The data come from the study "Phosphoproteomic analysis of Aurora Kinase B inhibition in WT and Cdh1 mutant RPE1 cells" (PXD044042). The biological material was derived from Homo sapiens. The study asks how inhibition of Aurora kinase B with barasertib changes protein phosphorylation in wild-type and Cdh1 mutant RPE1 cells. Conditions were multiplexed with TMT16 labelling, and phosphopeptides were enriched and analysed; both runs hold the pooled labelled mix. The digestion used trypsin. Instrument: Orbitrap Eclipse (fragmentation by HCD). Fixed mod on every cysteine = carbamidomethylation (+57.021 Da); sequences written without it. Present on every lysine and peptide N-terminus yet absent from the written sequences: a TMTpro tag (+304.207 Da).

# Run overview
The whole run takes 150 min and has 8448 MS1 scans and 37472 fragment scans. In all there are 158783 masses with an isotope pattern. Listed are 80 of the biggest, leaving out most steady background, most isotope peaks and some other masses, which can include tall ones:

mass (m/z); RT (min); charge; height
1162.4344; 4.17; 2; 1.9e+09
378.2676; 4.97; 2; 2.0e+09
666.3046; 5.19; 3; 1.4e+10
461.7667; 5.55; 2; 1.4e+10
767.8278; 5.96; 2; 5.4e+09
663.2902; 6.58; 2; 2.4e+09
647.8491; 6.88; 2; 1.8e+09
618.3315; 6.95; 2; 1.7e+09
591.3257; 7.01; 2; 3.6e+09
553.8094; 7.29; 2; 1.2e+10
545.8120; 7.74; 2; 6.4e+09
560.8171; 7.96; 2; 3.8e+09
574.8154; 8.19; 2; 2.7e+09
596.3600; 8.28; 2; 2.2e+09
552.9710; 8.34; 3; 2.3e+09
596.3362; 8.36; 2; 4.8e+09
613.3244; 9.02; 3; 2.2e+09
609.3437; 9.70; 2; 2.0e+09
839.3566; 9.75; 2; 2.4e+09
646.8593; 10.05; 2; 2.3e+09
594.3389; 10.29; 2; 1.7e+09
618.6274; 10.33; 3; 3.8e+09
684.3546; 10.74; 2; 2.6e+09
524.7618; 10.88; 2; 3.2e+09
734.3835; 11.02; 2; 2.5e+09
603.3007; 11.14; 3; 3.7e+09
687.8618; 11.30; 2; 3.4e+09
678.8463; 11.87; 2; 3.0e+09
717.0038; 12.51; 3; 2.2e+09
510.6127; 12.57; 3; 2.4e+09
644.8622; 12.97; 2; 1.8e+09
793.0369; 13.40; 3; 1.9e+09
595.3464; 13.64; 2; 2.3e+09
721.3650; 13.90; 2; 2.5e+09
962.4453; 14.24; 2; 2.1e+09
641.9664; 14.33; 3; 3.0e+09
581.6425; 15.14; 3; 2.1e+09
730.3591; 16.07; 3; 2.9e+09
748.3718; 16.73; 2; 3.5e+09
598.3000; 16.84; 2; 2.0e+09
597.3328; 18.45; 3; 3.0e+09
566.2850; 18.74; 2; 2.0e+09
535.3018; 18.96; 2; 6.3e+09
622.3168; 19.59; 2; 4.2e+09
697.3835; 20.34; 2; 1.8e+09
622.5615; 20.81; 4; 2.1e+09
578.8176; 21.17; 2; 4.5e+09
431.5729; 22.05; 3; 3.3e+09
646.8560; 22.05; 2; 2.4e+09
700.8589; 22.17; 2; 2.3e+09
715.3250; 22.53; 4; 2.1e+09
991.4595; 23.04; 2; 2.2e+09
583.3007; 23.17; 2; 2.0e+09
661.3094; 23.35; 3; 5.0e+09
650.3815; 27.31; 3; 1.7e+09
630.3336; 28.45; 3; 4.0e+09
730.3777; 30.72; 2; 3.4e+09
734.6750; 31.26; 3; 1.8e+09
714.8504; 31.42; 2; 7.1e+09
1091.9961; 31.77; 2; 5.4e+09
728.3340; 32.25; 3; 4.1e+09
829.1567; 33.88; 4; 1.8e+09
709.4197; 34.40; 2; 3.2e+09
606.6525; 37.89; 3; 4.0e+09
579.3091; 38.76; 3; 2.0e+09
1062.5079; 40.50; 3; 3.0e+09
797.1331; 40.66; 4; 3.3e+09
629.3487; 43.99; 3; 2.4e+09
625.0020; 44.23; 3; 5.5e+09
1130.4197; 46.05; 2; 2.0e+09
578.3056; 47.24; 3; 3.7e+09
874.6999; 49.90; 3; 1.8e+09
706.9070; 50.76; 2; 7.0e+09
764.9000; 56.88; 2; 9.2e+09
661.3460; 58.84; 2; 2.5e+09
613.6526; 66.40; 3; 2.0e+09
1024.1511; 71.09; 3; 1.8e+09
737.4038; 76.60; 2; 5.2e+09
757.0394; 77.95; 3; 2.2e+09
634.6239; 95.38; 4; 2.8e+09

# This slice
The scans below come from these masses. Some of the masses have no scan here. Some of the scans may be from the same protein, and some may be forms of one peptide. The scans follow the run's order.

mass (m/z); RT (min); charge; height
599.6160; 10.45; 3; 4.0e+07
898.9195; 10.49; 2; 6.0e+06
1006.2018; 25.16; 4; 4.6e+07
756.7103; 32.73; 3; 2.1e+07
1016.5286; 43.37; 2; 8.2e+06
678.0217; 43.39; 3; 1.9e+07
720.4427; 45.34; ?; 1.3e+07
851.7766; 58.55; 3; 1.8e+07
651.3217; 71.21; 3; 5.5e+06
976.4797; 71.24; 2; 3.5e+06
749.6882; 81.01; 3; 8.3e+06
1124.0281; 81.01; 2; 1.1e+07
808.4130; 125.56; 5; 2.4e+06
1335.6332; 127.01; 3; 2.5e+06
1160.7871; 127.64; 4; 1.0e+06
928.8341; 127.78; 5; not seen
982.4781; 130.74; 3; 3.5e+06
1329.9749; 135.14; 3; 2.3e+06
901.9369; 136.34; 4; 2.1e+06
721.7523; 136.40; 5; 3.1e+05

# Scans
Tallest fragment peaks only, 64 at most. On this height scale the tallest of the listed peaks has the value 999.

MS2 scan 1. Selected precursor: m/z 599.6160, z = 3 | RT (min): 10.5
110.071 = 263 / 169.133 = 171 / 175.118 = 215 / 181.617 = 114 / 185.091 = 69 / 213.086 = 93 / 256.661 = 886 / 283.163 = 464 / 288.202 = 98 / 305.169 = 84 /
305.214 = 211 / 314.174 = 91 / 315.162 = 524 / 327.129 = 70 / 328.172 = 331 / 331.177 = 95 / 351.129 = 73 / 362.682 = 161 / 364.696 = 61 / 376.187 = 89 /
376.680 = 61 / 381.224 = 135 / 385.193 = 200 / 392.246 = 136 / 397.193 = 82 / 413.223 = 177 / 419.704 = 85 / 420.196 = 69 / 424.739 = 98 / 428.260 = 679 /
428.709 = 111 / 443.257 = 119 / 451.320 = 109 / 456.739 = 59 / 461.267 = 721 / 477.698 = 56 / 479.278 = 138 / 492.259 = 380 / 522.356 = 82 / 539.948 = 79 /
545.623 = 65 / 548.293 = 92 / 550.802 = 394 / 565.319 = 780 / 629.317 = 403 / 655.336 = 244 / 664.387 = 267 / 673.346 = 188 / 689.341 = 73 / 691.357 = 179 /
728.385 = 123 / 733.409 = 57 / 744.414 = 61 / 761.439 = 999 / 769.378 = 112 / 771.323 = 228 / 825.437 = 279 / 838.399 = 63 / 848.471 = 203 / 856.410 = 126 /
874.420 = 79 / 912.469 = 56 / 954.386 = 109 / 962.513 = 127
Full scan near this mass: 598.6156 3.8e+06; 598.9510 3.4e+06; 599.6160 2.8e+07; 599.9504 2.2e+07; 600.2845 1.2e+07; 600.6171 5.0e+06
Likeliest peptide: SS(ph)PDNSPVHGM(ox)LR [very high, 98%]
Fragment annotation:
761.439: y7-CH4SO
565.319: y5-CH4SO
461.267: b2-H3PO4
428.260: y4-CH4SO
315.162: y5^2+
283.163: y5-CH4SO^2+
629.317: y5
492.259: y4
825.437: y7
664.387: y6-CH4SO
110.071: imm H
771.323: b4
175.118: y1
305.214: intact tag
848.471: y8-CH4SO
673.346: b4-H3PO4
413.223: y7^2+
392.246: b1
381.224: y7-CH4SO^2+
962.513: y9-CH4SO
728.385: y6
954.386: b6-H2O
424.739: y8-CH4SO^2+
288.202: y2
874.420: b6-H3PO4
327.129: int(PDN)
364.696: y6^2+
456.739: y8^2+
912.469: y8

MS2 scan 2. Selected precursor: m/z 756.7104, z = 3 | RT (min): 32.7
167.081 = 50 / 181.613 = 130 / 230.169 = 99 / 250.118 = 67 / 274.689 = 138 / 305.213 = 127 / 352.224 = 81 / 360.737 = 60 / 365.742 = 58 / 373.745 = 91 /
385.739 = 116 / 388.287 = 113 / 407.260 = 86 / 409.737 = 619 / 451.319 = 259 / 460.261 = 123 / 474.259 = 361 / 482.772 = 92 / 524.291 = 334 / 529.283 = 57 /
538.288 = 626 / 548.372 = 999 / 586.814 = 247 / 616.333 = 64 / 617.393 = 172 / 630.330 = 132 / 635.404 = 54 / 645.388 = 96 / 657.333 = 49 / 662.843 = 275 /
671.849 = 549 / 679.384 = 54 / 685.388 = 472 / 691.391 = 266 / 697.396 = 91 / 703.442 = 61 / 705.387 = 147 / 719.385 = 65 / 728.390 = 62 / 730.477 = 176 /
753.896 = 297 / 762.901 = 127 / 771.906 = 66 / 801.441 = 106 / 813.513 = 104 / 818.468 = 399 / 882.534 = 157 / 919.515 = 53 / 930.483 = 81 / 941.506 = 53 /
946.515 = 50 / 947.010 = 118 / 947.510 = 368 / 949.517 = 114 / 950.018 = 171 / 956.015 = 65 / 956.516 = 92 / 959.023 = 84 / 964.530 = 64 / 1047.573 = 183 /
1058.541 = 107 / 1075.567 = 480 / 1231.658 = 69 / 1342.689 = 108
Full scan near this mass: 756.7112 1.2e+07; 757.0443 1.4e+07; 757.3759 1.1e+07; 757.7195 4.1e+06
Likeliest peptide: RLEDEQPST(ph)LS(ph)PK [high, 95%]
Fragment annotation:
548.372: y2
538.288: b6^2+
409.737: b4^2+
671.849: b9-H3PO4^2+
1075.567: b6
818.468: b4
947.510: b5
474.259: b5^2+
451.319: y1
586.814: b7^2+
1047.573: a6
730.477: y4-H3PO4
617.393: y3-H3PO4
274.689: y2^2+
630.330: b8^2+
305.213: intact tag
1342.689: b9-H3PO4
1058.541: b6-NH3
801.441: b4-NH3
930.483: b5-NH3
352.224: b3^2+
728.390: b10-H3PO4^2+
703.442: b3
365.742: y4-H3PO4^2+
529.283: b6-H2O^2+
919.515: a5

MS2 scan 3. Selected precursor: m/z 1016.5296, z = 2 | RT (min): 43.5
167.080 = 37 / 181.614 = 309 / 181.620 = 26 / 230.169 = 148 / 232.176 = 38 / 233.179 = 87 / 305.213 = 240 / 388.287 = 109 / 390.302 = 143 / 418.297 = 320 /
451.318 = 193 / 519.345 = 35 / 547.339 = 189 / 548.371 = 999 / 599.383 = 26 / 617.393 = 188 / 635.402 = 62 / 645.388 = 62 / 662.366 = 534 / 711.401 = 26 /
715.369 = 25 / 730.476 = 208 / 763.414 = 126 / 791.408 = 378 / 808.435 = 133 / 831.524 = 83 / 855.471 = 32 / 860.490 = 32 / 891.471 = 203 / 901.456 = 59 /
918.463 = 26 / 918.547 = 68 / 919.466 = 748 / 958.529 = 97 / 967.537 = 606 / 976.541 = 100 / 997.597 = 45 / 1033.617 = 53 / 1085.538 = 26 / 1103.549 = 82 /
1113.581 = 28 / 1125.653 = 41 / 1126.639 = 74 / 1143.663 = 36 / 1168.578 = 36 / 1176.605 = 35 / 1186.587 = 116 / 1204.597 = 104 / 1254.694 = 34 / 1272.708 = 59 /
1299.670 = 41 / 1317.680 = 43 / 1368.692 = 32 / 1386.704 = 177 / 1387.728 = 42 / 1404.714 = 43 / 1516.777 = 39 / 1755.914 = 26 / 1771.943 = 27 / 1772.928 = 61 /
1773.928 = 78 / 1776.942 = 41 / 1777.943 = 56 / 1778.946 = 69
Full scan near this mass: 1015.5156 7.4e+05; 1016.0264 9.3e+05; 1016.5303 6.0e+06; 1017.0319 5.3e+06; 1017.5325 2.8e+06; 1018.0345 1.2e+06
Likeliest peptide: LEDEQPSTLS(ph)PK [very high, 99%]
Fragment annotation:
548.371: y2
919.466: b5
967.537: precursor-H3PO4^2+
662.366: b3
791.408: b4
418.297: b1
305.213: intact tag
730.476: y4-H3PO4
891.471: a5
451.318: y1
547.339: b2
617.393: y3-H3PO4
1386.704: b10-H3PO4
390.302: a1
763.414: a4
1186.587: b8-H2O
1204.597: b8
831.524: y5-H3PO4
1103.549: b7
918.547: y6-H3PO4
1272.708: y9-H3PO4
901.456: b5-H2O
1317.680: b9
1387.728: y10-H3PO4
1299.670: b9-H2O
1516.777: y11-H3PO4
1143.663: y8-H3PO4
1176.605: a8
519.345: a2
1113.581: y7
1085.538: b7-H2O
715.369: y3

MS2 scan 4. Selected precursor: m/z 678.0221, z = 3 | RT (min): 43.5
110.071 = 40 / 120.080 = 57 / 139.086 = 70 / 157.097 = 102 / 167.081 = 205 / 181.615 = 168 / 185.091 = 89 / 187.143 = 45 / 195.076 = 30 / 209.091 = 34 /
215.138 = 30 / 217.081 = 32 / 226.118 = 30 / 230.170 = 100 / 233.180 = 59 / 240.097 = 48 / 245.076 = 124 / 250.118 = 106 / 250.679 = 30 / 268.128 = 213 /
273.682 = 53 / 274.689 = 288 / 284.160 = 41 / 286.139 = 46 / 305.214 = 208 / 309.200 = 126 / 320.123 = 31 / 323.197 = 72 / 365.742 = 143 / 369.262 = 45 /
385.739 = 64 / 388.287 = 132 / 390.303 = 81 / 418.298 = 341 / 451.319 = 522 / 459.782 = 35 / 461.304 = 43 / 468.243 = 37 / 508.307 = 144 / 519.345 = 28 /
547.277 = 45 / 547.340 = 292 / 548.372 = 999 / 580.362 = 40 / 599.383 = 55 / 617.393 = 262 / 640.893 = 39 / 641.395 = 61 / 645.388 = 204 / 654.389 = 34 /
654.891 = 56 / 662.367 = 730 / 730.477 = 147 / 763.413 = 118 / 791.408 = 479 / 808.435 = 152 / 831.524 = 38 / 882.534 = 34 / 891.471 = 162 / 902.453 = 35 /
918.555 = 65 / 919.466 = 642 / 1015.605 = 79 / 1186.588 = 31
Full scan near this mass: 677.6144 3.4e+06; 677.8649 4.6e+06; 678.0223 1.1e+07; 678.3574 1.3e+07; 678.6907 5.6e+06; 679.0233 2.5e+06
The same neutral mass as scan 3, in a different charge state and at about the same time. Recurring here: that scan's b1, b2, b3, b4, b5, y1 and y2.
Likeliest peptide: LEDEQPSTLS(ph)PK [very high, 99%]
Fragment annotation:
548.372: y2
662.367: b3
919.466: b5
451.319: y1
791.408: b4
418.298: b1
547.340: b2
274.689: y2^2+
617.393: y3-H3PO4
268.128: int(PST-H2O)
305.214: intact tag
167.081: int(PS-H2O)
891.471: a5
730.477: y4-H3PO4
508.307: y7-H3PO4^2+
365.742: y4-H3PO4^2+
309.200: y3-H3PO4^2+
245.076: int(ED)
763.413: a4
157.097: int(PS-CO)
185.091: int(PS)
390.303: a1
1015.605: y7-H3PO4
918.555: y6-H3PO4
286.139: int(PST)
187.143: int(TL-CO)
831.524: y5-H3PO4
459.782: y6-H3PO4^2+
217.081: int(ED-CO)
1186.588: b8-H2O
226.118: int(QP)
215.138: int(TL)
519.345: a2

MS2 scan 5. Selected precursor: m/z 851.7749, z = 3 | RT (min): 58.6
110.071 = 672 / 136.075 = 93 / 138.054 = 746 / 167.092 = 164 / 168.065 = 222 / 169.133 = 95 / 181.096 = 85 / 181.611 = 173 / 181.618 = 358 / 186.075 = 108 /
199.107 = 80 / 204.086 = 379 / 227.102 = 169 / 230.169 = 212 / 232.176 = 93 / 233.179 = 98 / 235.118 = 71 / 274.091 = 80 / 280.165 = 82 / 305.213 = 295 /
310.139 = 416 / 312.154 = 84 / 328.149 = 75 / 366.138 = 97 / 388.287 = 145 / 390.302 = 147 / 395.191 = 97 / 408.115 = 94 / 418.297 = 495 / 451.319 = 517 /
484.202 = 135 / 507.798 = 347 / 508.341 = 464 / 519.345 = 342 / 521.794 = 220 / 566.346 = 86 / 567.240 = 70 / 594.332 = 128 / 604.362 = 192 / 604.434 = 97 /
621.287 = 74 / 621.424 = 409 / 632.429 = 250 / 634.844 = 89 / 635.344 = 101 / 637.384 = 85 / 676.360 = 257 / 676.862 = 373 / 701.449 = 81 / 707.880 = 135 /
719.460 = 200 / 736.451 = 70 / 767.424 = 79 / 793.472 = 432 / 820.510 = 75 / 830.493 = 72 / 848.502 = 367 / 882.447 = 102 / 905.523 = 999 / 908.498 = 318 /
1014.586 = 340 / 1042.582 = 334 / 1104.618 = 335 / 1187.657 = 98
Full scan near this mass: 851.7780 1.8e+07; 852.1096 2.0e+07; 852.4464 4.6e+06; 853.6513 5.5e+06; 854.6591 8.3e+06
Likeliest peptide: LTLSEGHPET(ph)PVDGDLGK [very high, 99%]
Fragment annotation:
905.523: b6
110.071: imm H
451.319: y1
418.297: b1
508.341: y2
793.472: y5
621.424: y3
676.862: b10-H3PO4^2+ M+1
848.502: b5
519.345: b2
1014.586: a7
1104.618: y8
1042.582: b7
908.498: y6
305.213: intact tag
676.360: b10-H3PO4^2+
632.429: b3
521.794: b7^2+
719.460: b4
227.102: int(PE)
390.302: a1
484.202: int(PVDGD)
594.332: y9-H3PO4^2+
635.344: b9^2+ M+1
1187.657: y9-H3PO4
604.434: a3
408.115: int(PET(ph))
634.844: b9^2+
312.154: int(PVD)
701.449: b4-H2O
199.107: int(PE-CO)
820.510: a5
830.493: b5-H2O
235.118: int(HP)
736.451: y4

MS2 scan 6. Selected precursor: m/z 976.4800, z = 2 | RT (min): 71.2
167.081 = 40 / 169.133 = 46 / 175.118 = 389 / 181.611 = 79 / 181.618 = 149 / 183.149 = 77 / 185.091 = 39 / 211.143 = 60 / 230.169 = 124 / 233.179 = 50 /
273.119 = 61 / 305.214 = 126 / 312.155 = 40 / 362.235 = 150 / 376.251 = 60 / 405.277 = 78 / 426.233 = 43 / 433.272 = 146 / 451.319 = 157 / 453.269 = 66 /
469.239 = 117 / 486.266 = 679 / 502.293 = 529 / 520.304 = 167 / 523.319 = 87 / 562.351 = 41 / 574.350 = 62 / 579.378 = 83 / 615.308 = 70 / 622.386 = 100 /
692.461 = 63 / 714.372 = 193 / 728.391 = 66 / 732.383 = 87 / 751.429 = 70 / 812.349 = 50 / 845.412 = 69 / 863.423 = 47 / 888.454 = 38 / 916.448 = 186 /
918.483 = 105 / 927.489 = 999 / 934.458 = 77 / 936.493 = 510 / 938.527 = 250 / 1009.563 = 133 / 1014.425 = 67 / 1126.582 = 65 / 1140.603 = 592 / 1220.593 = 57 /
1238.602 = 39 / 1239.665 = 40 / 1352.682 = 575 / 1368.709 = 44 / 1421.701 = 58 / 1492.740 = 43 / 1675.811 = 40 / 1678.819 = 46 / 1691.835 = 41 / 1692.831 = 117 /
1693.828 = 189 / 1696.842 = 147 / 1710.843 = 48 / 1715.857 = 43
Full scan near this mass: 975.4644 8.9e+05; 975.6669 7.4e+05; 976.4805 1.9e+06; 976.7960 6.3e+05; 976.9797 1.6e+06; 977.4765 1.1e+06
Likeliest peptide: GAS(ph)PDMAPILEPVDR [very high, 99%]
Fragment annotation:
927.489: precursor-H3PO4^2+
486.266: y4
1140.603: y10
1352.682: y12
502.293: b3-H3PO4
175.118: y1
938.527: y8
714.372: b5-H3PO4
916.448: b7-H3PO4
362.235: b1
433.272: b2
1009.563: y9
305.214: intact tag
469.239: y4-NH3
405.277: a2
183.149: int(PI-CO)
615.308: y5
845.412: b6-H3PO4
1014.425: b7
453.269: int(PILE)
728.391: y6
1126.582: b9-H3PO4
273.119: y2-NH3
211.143: int(PI)
1421.701: y13-H3PO4
812.349: b5
1368.709: b11-H3PO4
1492.740: y14-H3PO4
1239.665: b10-H3PO4
312.155: int(PVD)
1238.602: y11-NH3

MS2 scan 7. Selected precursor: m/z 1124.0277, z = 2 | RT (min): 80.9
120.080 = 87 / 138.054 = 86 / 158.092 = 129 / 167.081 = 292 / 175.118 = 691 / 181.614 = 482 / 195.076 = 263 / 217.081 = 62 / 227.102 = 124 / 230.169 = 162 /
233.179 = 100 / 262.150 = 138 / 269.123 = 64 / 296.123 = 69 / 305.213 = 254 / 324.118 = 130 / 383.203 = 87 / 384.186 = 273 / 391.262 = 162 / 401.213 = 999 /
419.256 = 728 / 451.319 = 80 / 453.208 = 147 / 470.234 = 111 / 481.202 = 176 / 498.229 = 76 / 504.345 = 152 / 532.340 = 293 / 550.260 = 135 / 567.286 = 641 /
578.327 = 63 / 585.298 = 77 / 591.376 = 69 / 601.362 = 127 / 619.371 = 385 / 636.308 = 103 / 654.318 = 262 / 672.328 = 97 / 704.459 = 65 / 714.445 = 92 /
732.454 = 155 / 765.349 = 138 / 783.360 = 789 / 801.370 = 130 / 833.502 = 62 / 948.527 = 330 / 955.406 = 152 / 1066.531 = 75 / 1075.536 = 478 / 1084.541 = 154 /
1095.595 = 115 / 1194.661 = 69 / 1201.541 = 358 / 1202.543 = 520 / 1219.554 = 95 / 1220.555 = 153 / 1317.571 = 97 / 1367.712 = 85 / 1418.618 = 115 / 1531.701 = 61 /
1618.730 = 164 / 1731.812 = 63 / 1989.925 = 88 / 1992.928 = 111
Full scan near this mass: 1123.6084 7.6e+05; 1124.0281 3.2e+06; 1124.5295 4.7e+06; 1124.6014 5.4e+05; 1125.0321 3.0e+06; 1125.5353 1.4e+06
Likeliest peptide: NLSLTDFVGDESPS(ph)PER [high, 95%]; NLSLTDFVGDES(ph)PSPER [very low, 5%]
Fragment annotation, taking the likeliest candidate:
401.213: y3
783.360: y7-H3PO4
419.256: b1
175.118: y1
567.286: y5-H3PO4
1202.543: y11-H3PO4 M+1
619.371: b3
1201.541: y11-H3PO4
948.527: b6
532.340: b2
384.186: y3-NH3
654.318: y6-H3PO4
305.213: intact tag
391.262: a1
732.454: b4
504.345: a2
955.406: y9-H3PO4
158.092: y1-NH3
601.362: b3-H2O
227.102: int(PE)
1095.595: b7
470.234: y4-H3PO4
714.445: b4-H2O
383.203: y3-H2O
120.080: imm F
591.376: a3
1194.661: b8
704.459: a4
217.081: int(TD)
833.502: b5

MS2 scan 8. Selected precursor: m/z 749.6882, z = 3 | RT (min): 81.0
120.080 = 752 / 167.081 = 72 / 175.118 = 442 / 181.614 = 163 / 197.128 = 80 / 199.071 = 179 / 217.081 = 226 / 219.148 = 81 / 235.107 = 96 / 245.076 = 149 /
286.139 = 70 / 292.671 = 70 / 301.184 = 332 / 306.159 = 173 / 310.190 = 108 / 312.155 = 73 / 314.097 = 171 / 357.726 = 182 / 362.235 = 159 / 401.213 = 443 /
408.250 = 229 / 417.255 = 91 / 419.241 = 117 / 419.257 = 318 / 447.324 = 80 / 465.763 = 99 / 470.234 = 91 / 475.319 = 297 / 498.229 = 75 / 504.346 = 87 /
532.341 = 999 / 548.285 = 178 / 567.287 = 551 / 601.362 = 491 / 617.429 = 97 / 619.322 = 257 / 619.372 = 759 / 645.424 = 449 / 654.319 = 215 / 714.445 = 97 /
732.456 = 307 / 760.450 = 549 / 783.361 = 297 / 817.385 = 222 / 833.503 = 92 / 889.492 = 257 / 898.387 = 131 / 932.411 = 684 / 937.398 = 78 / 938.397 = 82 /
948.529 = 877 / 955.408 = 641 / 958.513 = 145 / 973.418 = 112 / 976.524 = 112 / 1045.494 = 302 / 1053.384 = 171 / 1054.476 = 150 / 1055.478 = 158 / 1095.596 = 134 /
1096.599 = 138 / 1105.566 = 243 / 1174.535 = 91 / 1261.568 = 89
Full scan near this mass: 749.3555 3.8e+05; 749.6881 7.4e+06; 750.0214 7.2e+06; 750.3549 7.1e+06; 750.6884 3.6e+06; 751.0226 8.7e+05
Same neutral mass as scan 7, in a different charge state and at about the same time. The peaks in common include that scan's b2, b3, b4, b5, b6, b7, y1 and y3.
Likeliest peptide: NLSLTDFVGDESPS(ph)PER [very high, 98%]
Fragment annotation:
532.341: b2
948.529: b6
619.372: b3
120.080: imm F
955.408: y9-H3PO4
567.287: y5-H3PO4
601.362: b3-H2O
401.213: y3
175.118: y1
419.257: b1
732.456: b4
783.361: y7-H3PO4
217.081: int(TD)
654.319: y6-H3PO4
199.071: int(TD-H2O)
1053.384: y9
1055.478: y10-H3PO4 M+1
1054.476: y10-H3PO4
245.076: int(DE)
1096.599: b7 M+1
1095.596: b7
898.387: y8-H3PO4
714.445: b4-H2O
833.503: b5
470.234: y4-H3PO4
504.346: a2

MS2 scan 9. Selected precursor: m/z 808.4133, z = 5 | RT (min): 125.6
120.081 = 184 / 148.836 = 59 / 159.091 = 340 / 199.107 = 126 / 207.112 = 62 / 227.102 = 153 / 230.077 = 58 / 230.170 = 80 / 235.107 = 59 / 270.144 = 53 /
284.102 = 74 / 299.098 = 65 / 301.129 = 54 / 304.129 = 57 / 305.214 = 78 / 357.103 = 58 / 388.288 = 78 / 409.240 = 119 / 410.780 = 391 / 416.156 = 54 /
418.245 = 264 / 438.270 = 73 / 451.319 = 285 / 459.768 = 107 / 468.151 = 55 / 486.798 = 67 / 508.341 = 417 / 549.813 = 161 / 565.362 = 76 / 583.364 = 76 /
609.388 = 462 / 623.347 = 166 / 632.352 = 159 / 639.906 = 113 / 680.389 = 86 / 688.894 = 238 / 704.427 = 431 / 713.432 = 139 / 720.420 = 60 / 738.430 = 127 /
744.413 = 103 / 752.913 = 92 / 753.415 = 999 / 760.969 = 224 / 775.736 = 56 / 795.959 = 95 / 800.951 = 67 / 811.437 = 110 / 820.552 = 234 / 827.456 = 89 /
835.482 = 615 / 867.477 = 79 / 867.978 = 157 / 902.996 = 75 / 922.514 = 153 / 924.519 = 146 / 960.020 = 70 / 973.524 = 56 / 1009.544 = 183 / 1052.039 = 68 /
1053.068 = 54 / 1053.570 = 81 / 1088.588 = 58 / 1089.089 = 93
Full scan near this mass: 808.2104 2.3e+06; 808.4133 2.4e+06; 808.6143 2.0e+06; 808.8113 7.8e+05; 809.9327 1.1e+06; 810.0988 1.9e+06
Likeliest peptide: KT(ph)PTFLEIWNDSVDGDSFSSLSSPETGK picked at isotope +1 [very high, 98%]
Fragment annotation:
753.415: b7^2+
835.482: y5
609.388: y3
704.427: b7-H3PO4^2+
508.341: y2
410.780: b2-H3PO4^2+
159.091: imm W
451.319: y1
418.245: y5^2+
688.894: b6^2+
820.552: b2-H3PO4
760.969: b8-H3PO4^2+
120.081: imm F
1009.544: y7
623.347: b5-H2O^2+
549.813: b4-H2O^2+
632.352: b5^2+
227.102: int(PE)
922.514: y6
738.430: y4
199.107: int(PT)
409.240: y5-H2O^2+
639.906: b6-H3PO4^2+
459.768: b2^2+
744.413: b7-H2O^2+
305.214: intact tag
583.364: b5-H3PO4^2+
902.996: b9^2+
960.020: b10^2+
1052.039: b12-H2O^2+
800.951: b8-H2O^2+
207.112: int(SF-CO)
720.420: y4-H2O
235.107: int(SF)
230.077: int(ND)
416.156: int(WND)
301.129: int(WN)

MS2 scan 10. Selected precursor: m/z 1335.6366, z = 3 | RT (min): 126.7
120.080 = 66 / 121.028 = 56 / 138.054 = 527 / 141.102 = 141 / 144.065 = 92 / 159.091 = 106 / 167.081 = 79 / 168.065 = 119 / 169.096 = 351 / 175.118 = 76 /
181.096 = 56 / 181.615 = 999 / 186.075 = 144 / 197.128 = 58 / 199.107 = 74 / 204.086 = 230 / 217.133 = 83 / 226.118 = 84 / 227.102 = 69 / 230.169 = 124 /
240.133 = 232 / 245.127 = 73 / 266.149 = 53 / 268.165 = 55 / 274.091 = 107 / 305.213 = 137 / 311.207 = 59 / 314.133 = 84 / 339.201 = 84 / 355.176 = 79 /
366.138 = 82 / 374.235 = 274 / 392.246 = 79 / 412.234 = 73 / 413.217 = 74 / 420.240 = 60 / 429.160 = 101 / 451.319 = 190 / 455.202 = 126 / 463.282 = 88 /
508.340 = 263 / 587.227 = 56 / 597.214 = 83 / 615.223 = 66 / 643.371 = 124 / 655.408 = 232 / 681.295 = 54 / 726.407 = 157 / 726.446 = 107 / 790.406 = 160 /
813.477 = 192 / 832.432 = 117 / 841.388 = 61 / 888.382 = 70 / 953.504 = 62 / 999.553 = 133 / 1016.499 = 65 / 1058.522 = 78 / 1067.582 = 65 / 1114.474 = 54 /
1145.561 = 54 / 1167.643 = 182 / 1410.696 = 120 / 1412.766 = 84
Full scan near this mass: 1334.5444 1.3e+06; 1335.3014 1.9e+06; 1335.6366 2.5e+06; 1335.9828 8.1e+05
Likeliest peptide: SPT(ph)AM(ox)PEPWGNPTDDGEPAAVAPFPAWSAFGK picked at isotope +2 [low, 60%]; S(ph)PTAM(ox)PEPWGNPTDDGEPAAVAPFPAWSAFGK picked at isotope +2 [very low, 25%]; something unlisted [very low, 15%]
Fragment annotation, taking the likeliest candidate:
508.340: y2
655.408: y3
240.133: int(PAA)
813.477: y5
451.319: y1
1167.643: y8
790.406: b5-H3PO4
305.213: intact tag
999.553: y6
455.202: int(PWGN)
643.371: b4-H3PO4
726.446: y4
159.091: imm W
429.160: int(PTDD)
314.133: int(PTD)
339.201: int(PAAV)
355.176: int(PAW)
392.246: b1
413.217: int(APFP)
888.382: b5
120.080: imm F
615.223: int(PTDDGE)
1016.499: b7-H3PO4
268.165: int(VAP)
681.295: int(PEPWGN)
1114.474: b7

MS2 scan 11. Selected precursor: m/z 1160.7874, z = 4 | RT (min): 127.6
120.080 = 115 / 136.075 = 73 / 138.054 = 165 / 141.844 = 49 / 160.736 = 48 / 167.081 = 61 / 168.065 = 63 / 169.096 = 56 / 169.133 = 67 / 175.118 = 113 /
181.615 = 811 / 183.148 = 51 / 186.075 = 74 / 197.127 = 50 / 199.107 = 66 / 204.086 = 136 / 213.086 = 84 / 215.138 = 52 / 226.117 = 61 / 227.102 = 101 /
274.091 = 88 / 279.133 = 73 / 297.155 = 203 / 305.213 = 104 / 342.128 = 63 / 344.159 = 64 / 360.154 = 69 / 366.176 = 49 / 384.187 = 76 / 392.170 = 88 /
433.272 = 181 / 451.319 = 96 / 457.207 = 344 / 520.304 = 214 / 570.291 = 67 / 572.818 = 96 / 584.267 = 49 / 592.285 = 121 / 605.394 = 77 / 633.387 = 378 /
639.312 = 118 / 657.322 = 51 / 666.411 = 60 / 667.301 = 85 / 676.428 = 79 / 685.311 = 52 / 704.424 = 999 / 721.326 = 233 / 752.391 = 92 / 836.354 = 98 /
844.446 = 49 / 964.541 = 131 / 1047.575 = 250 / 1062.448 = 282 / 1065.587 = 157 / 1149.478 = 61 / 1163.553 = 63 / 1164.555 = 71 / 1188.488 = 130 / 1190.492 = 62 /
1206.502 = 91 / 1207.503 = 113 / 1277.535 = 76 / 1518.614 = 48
Likeliest peptide: QSLAPYT(ph)PPFDLSYLTEPAQSAETIEEAGSPEDESLGCR [low, 55%]; QSLAPYTPPFDLSY(ph)LTEPAQSAETIEEAGSPEDESLGCR [very low, 10%]; QSLAPYTPPFDLS(ph)YLTEPAQSAETIEEAGSPEDESLGCR [very low, 10%]; QSLAPYTPPFDLSYLTEPAQS(ph)AETIEEAGSPEDESLGCR [very low, 5%]; something unlisted [very low, 20%]
Fragment annotation, taking the likeliest candidate:
704.424: b4
633.387: b3
457.207: int(PPFD)
1062.448: y9
1047.575: b7-H3PO4
721.326: y6
520.304: b2
297.155: int(PAQ)
433.272: b1
964.541: b6
1188.488: y11-H2O
592.285: y5
120.080: imm F
1207.503: y11 M+1
175.118: y1
305.213: intact tag
227.102: int(EP)
836.354: y7
1206.502: y11
392.170: y3
676.428: a4
605.394: a3
1277.535: y12
384.187: int(PAQS)
136.075: imm Y
360.154: int(PFD)
570.291: int(PPFDL)
199.107: int(EP-CO)
342.128: int(PED)
1149.478: y10
169.096: int(AP)
215.138: int(LT)
657.322: int(PPFDLS)
197.127: int(LT-H2O)
584.267: int(PAQSAE)

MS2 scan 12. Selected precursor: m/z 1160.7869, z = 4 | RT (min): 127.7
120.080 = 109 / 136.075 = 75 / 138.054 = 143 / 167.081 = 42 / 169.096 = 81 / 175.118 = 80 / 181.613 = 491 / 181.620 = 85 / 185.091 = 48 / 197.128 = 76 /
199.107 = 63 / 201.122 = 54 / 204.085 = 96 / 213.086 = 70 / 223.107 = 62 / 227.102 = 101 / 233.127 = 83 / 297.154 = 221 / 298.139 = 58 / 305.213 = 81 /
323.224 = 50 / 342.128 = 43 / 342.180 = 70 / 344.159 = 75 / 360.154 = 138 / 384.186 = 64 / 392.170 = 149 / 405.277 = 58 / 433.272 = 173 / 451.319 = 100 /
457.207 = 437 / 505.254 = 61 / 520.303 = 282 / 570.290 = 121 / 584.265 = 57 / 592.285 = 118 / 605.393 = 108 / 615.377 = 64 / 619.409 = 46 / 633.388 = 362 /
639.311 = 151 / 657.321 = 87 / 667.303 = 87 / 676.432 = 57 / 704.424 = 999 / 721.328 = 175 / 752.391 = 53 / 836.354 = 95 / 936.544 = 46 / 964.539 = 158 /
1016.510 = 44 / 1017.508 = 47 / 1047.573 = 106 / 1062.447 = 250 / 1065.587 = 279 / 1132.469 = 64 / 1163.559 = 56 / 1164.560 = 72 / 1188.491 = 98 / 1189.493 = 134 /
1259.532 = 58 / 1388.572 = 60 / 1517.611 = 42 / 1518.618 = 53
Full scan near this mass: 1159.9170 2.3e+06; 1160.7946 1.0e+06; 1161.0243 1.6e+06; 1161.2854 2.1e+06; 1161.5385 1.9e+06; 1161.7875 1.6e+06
Likeliest peptide: QSLAPYTPPFDLSYLTEPAQSAETIEEAGS(ph)PEDESLGCR [high, 90%]
Fragment annotation:
704.424: b4
457.207: int(PPFD)
633.388: b3
520.303: b2
1065.587: b7
1062.447: y9
297.154: int(PAQ)
721.328: y6
433.272: b1
964.539: b6
392.170: y3
360.154: int(PFD)
1189.493: y11-H3PO4 M+1
570.290: int(PPFDL)
592.285: y5
120.080: imm F
605.393: a3
1047.573: b7-H2O
227.102: int(EP)
1188.491: y11-H3PO4
836.354: y7
657.321: int(PPFDLS)
169.096: int(AP)
305.213: intact tag
175.118: y1
136.075: imm Y
342.180: int(PPF)
615.377: b3-H2O
384.186: int(PAQS)
199.107: int(TP)
505.254: y4
1388.572: y13-H3PO4
298.139: int(EPA)
405.277: a1
1259.532: y12-H3PO4
676.432: a4
584.265: int(PAQSAE)
201.122: int(SL)
1518.618: y14-H3PO4 M+1
936.544: a6
342.128: int(PED)
1517.611: y14-H3PO4

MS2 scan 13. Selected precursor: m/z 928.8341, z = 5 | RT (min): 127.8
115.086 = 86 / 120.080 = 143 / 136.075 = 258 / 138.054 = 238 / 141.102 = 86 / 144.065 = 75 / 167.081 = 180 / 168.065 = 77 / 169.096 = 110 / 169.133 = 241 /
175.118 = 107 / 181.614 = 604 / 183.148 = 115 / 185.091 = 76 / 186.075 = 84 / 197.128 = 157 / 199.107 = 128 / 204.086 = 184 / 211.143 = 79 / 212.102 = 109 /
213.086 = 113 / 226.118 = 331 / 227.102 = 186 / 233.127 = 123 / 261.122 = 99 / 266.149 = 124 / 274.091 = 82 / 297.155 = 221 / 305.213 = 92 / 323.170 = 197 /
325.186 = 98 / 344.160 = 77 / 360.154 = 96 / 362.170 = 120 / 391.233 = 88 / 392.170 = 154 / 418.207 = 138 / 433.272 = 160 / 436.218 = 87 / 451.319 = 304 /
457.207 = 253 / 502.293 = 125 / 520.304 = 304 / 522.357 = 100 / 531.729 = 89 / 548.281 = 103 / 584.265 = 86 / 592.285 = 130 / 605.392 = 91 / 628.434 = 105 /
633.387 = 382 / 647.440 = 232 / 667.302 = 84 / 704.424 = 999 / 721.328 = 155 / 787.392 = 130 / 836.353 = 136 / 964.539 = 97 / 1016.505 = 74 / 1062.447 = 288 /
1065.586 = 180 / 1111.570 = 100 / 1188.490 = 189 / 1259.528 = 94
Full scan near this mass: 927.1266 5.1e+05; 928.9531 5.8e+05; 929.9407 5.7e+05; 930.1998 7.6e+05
The same neutral mass as scan 12, in a different charge state and at about the same time. Recurring here: that scan's b6, b7, y1, y3, y5, y6, y7 and y9.
Likeliest peptide: QSLAPYTPPFDLSYLTEPAQSAETIEEAGS(ph)PEDESLGCR [high, 90%]
Fragment annotation:
704.424: b4
633.387: b3
520.304: b2
1062.447: y9
136.075: imm Y
457.207: int(PPFD)
297.155: int(PAQ)
1188.490: y11-H3PO4
1065.586: b7
433.272: b1
721.328: y6
392.170: y3
120.080: imm F
836.353: y7
592.285: y5
502.293: b2-H2O
362.170: int(PYT)
175.118: y1
964.539: b6
360.154: int(PFD)
1259.528: y12-H3PO4
305.213: intact tag
605.392: a3
531.729: y9^2+
584.265: int(PAQSAE)
344.160: int(PYT-H2O)

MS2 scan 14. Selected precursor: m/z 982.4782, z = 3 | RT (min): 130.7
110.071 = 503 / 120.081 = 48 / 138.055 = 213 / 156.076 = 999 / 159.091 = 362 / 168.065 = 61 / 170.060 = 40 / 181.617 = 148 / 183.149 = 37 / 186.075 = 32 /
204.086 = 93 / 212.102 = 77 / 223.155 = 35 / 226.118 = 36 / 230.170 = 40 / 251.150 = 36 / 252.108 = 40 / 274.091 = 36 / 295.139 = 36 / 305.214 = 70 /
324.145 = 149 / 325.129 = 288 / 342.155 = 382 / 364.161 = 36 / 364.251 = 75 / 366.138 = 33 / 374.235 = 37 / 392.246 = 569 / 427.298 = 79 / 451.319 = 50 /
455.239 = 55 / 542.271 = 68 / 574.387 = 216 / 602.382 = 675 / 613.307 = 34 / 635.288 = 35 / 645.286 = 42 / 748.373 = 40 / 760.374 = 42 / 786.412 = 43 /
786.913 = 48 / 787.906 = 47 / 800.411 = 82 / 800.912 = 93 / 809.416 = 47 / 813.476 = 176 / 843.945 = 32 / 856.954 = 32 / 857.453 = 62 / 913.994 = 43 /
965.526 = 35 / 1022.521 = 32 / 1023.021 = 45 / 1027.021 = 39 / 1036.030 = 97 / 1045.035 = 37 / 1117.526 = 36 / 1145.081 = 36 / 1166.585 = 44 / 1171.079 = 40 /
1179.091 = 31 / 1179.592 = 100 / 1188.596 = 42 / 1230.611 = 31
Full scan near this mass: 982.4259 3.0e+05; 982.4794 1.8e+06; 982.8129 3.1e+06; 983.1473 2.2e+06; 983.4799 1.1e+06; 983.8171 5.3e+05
Likeliest peptide: SPLPNTS(ph)PQGTNHLIEDFASLWH [moderate, 80%]; SPLPNT(ph)SPQGTNHLIEDFASLWH [very low, 10%]; SPLPNTSPQGT(ph)NHLIEDFASLWH [very low, 5%]
Fragment annotation, taking the likeliest candidate:
156.076: y1
602.382: b3
392.246: b1
110.071: imm H
342.155: y2
159.091: imm W
574.387: a3
813.476: b5
324.145: y2-H2O
212.102: int(PN)
364.251: a1
305.214: intact tag
542.271: y4
455.239: y3
120.081: imm F
809.416: b13-H3PO4^2+
760.374: y6
252.108: int(NH)
226.118: int(PQ)
251.150: int(HL)
1117.526: y9
223.155: int(HL-CO)
635.288: int(PQGTNH)
613.307: y5
1230.611: y10

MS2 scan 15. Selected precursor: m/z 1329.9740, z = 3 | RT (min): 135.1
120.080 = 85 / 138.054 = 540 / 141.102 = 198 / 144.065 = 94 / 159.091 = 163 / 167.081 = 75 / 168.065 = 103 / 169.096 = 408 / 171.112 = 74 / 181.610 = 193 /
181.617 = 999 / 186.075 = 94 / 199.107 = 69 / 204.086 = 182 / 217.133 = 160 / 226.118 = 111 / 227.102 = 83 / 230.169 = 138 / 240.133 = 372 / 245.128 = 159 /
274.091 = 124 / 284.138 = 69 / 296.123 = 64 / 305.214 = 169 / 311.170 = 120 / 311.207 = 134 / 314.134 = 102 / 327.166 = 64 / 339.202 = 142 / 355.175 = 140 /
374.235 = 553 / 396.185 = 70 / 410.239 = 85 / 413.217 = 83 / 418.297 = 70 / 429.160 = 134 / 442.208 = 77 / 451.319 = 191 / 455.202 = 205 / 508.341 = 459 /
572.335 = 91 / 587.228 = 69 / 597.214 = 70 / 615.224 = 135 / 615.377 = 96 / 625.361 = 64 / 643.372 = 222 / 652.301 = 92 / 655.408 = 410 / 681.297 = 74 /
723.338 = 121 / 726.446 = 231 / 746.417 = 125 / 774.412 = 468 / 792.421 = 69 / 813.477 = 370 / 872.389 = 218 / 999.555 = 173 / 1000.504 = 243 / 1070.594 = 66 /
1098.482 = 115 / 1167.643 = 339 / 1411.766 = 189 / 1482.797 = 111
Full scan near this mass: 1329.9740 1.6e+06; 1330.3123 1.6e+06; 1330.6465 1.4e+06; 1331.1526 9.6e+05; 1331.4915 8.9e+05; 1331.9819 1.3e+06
Likeliest peptide: S(ph)PTAMPEPWGNPTDDGEPAAVAPFPAWSAFGK picked at isotope +1 [high, 90%]
Fragment annotation:
774.412: b5-H3PO4
508.341: y2
655.408: y3
240.133: int(PAA)
813.477: y5
1167.643: y8
1000.504: b7-H3PO4
726.446: y4
643.372: b4-H3PO4
872.389: b5
455.202: int(PWGN)
451.319: y1
1411.766: y10
999.555: y6
305.214: intact tag
159.091: imm W
339.202: int(PAAV)
355.175: int(PAW)
615.224: int(PTDDGE)
429.160: int(PTDD)
723.338: b4-H2O
1098.482: b7
1482.797: y11
314.134: int(PTD)
652.301: b3-H2O
572.335: b3-H3PO4
410.239: int(PAAVA)
120.080: imm F
413.217: int(APFP)
442.208: int(PAWS)
681.297: int(PEPWGN)
1070.594: y7
296.123: int(PTD-H2O)

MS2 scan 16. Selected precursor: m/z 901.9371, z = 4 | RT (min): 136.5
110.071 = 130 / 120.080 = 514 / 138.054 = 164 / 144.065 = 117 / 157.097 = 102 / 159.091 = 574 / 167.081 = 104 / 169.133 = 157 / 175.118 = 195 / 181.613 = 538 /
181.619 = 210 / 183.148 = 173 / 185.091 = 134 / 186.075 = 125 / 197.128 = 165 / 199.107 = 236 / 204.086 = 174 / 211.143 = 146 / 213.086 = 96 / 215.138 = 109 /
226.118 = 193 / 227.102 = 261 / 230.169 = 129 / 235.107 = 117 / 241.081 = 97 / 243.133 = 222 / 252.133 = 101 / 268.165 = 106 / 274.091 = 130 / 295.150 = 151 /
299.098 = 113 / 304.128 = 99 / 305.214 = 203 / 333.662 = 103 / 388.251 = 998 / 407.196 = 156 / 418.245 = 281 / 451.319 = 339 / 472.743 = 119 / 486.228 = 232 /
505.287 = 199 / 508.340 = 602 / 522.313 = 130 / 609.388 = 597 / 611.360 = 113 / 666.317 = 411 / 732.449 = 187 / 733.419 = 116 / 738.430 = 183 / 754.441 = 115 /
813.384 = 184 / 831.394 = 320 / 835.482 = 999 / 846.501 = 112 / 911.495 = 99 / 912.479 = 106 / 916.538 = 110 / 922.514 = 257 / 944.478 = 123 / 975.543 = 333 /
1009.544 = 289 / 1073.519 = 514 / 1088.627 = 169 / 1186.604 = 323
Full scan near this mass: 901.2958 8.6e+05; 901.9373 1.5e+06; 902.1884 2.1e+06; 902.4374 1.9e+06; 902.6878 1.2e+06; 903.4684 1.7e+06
Likeliest peptide: T(ph)PTFLEIWNDSVDGDSFSSLSSPETGK [high, 90%]
Fragment annotation:
835.482: y5
508.340: y2
609.388: y3
159.091: imm W
120.080: imm F
1073.519: b6
666.317: b3-H2O
451.319: y1
975.543: b6-H3PO4
1186.604: b7
831.394: b4
1009.544: y7
418.245: y5^2+
227.102: int(PE)
922.514: y6
199.107: int(PT)
486.228: b1
243.133: int(LE)
305.214: intact tag
813.384: b4-H2O
738.430: y4
1088.627: b7-H3PO4
185.091: int(SP)
944.478: b5
235.107: int(SF)
733.419: b4-H3PO4
846.501: b5-H3PO4
215.138: int(LE-CO)
167.081: int(SP-H2O)
157.097: int(SP-CO)

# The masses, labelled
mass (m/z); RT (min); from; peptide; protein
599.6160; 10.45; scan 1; SS(ph)PDNSPVHGM(ox)LR; KCNMA1 (or a close relative)
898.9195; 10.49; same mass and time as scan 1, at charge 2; SS(ph)PDNSPVHGM(ox)LR; KCNMA1 (or a close relative)
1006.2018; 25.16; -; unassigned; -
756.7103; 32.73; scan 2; RLEDEQPST(ph)LS(ph)PK; KCNMA1
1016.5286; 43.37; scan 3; LEDEQPSTLS(ph)PK; KCNMA1
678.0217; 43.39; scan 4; LEDEQPSTLS(ph)PK; KCNMA1
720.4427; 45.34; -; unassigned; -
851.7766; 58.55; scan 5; LTLSEGHPET(ph)PVDGDLGK; PRUNE2
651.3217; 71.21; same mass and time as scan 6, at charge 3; GAS(ph)PDMAPILEPVDR; PRUNE2
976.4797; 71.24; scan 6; GAS(ph)PDMAPILEPVDR; PRUNE2
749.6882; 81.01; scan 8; NLSLTDFVGDESPS(ph)PER; PRUNE2
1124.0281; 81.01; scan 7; NLSLTDFVGDESPS(ph)PER (site uncertain); PRUNE2
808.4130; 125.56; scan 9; KT(ph)PTFLEIWNDSVDGDSFSSLSSPETGK picked at isotope +1; PRUNE2
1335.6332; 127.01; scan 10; SPT(ph)AM(ox)PEPWGNPTDDGEPAAVAPFPAWSAFGK picked at isotope +2 (site uncertain); PRUNE2
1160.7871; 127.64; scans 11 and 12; QSLAPYTPPFDLSYLTEPAQSAETIEEAGS(ph)PEDESLGCR; PRUNE2
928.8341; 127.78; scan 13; QSLAPYTPPFDLSYLTEPAQSAETIEEAGS(ph)PEDESLGCR; PRUNE2
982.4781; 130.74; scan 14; SPLPNTS(ph)PQGTNHLIEDFASLWH (site uncertain); PRUNE2
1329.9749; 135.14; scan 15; S(ph)PTAMPEPWGNPTDDGEPAAVAPFPAWSAFGK picked at isotope +1; PRUNE2
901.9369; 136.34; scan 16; T(ph)PTFLEIWNDSVDGDSFSSLSSPETGK; PRUNE2
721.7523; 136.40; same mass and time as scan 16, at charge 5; T(ph)PTFLEIWNDSVDGDSFSSLSSPETGK; PRUNE2

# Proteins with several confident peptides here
- Scans 1, 2, 3 and 4: 3 peptides of Isoform 2 of Calcium-activated potassium channel subunit alpha-1 (KCNMA1, Q12791-2). These scans cover residues 697-709 and 960-972 of its 1219 residues. 1 of the peptides could also come from a close relative.
- Scans 5, 6, 7, 8, 9, 10, 12, 13, 14, 15 and 16: 8 peptides of Protein prune homolog 2 (PRUNE2, Q8WUY3). These scans cover residues 584-600, 748-770, 774-805, 1617-1644, 2209-2223, 2322-2339 and 2387-2425 of its 3088 residues. Scan 11 may belong here too.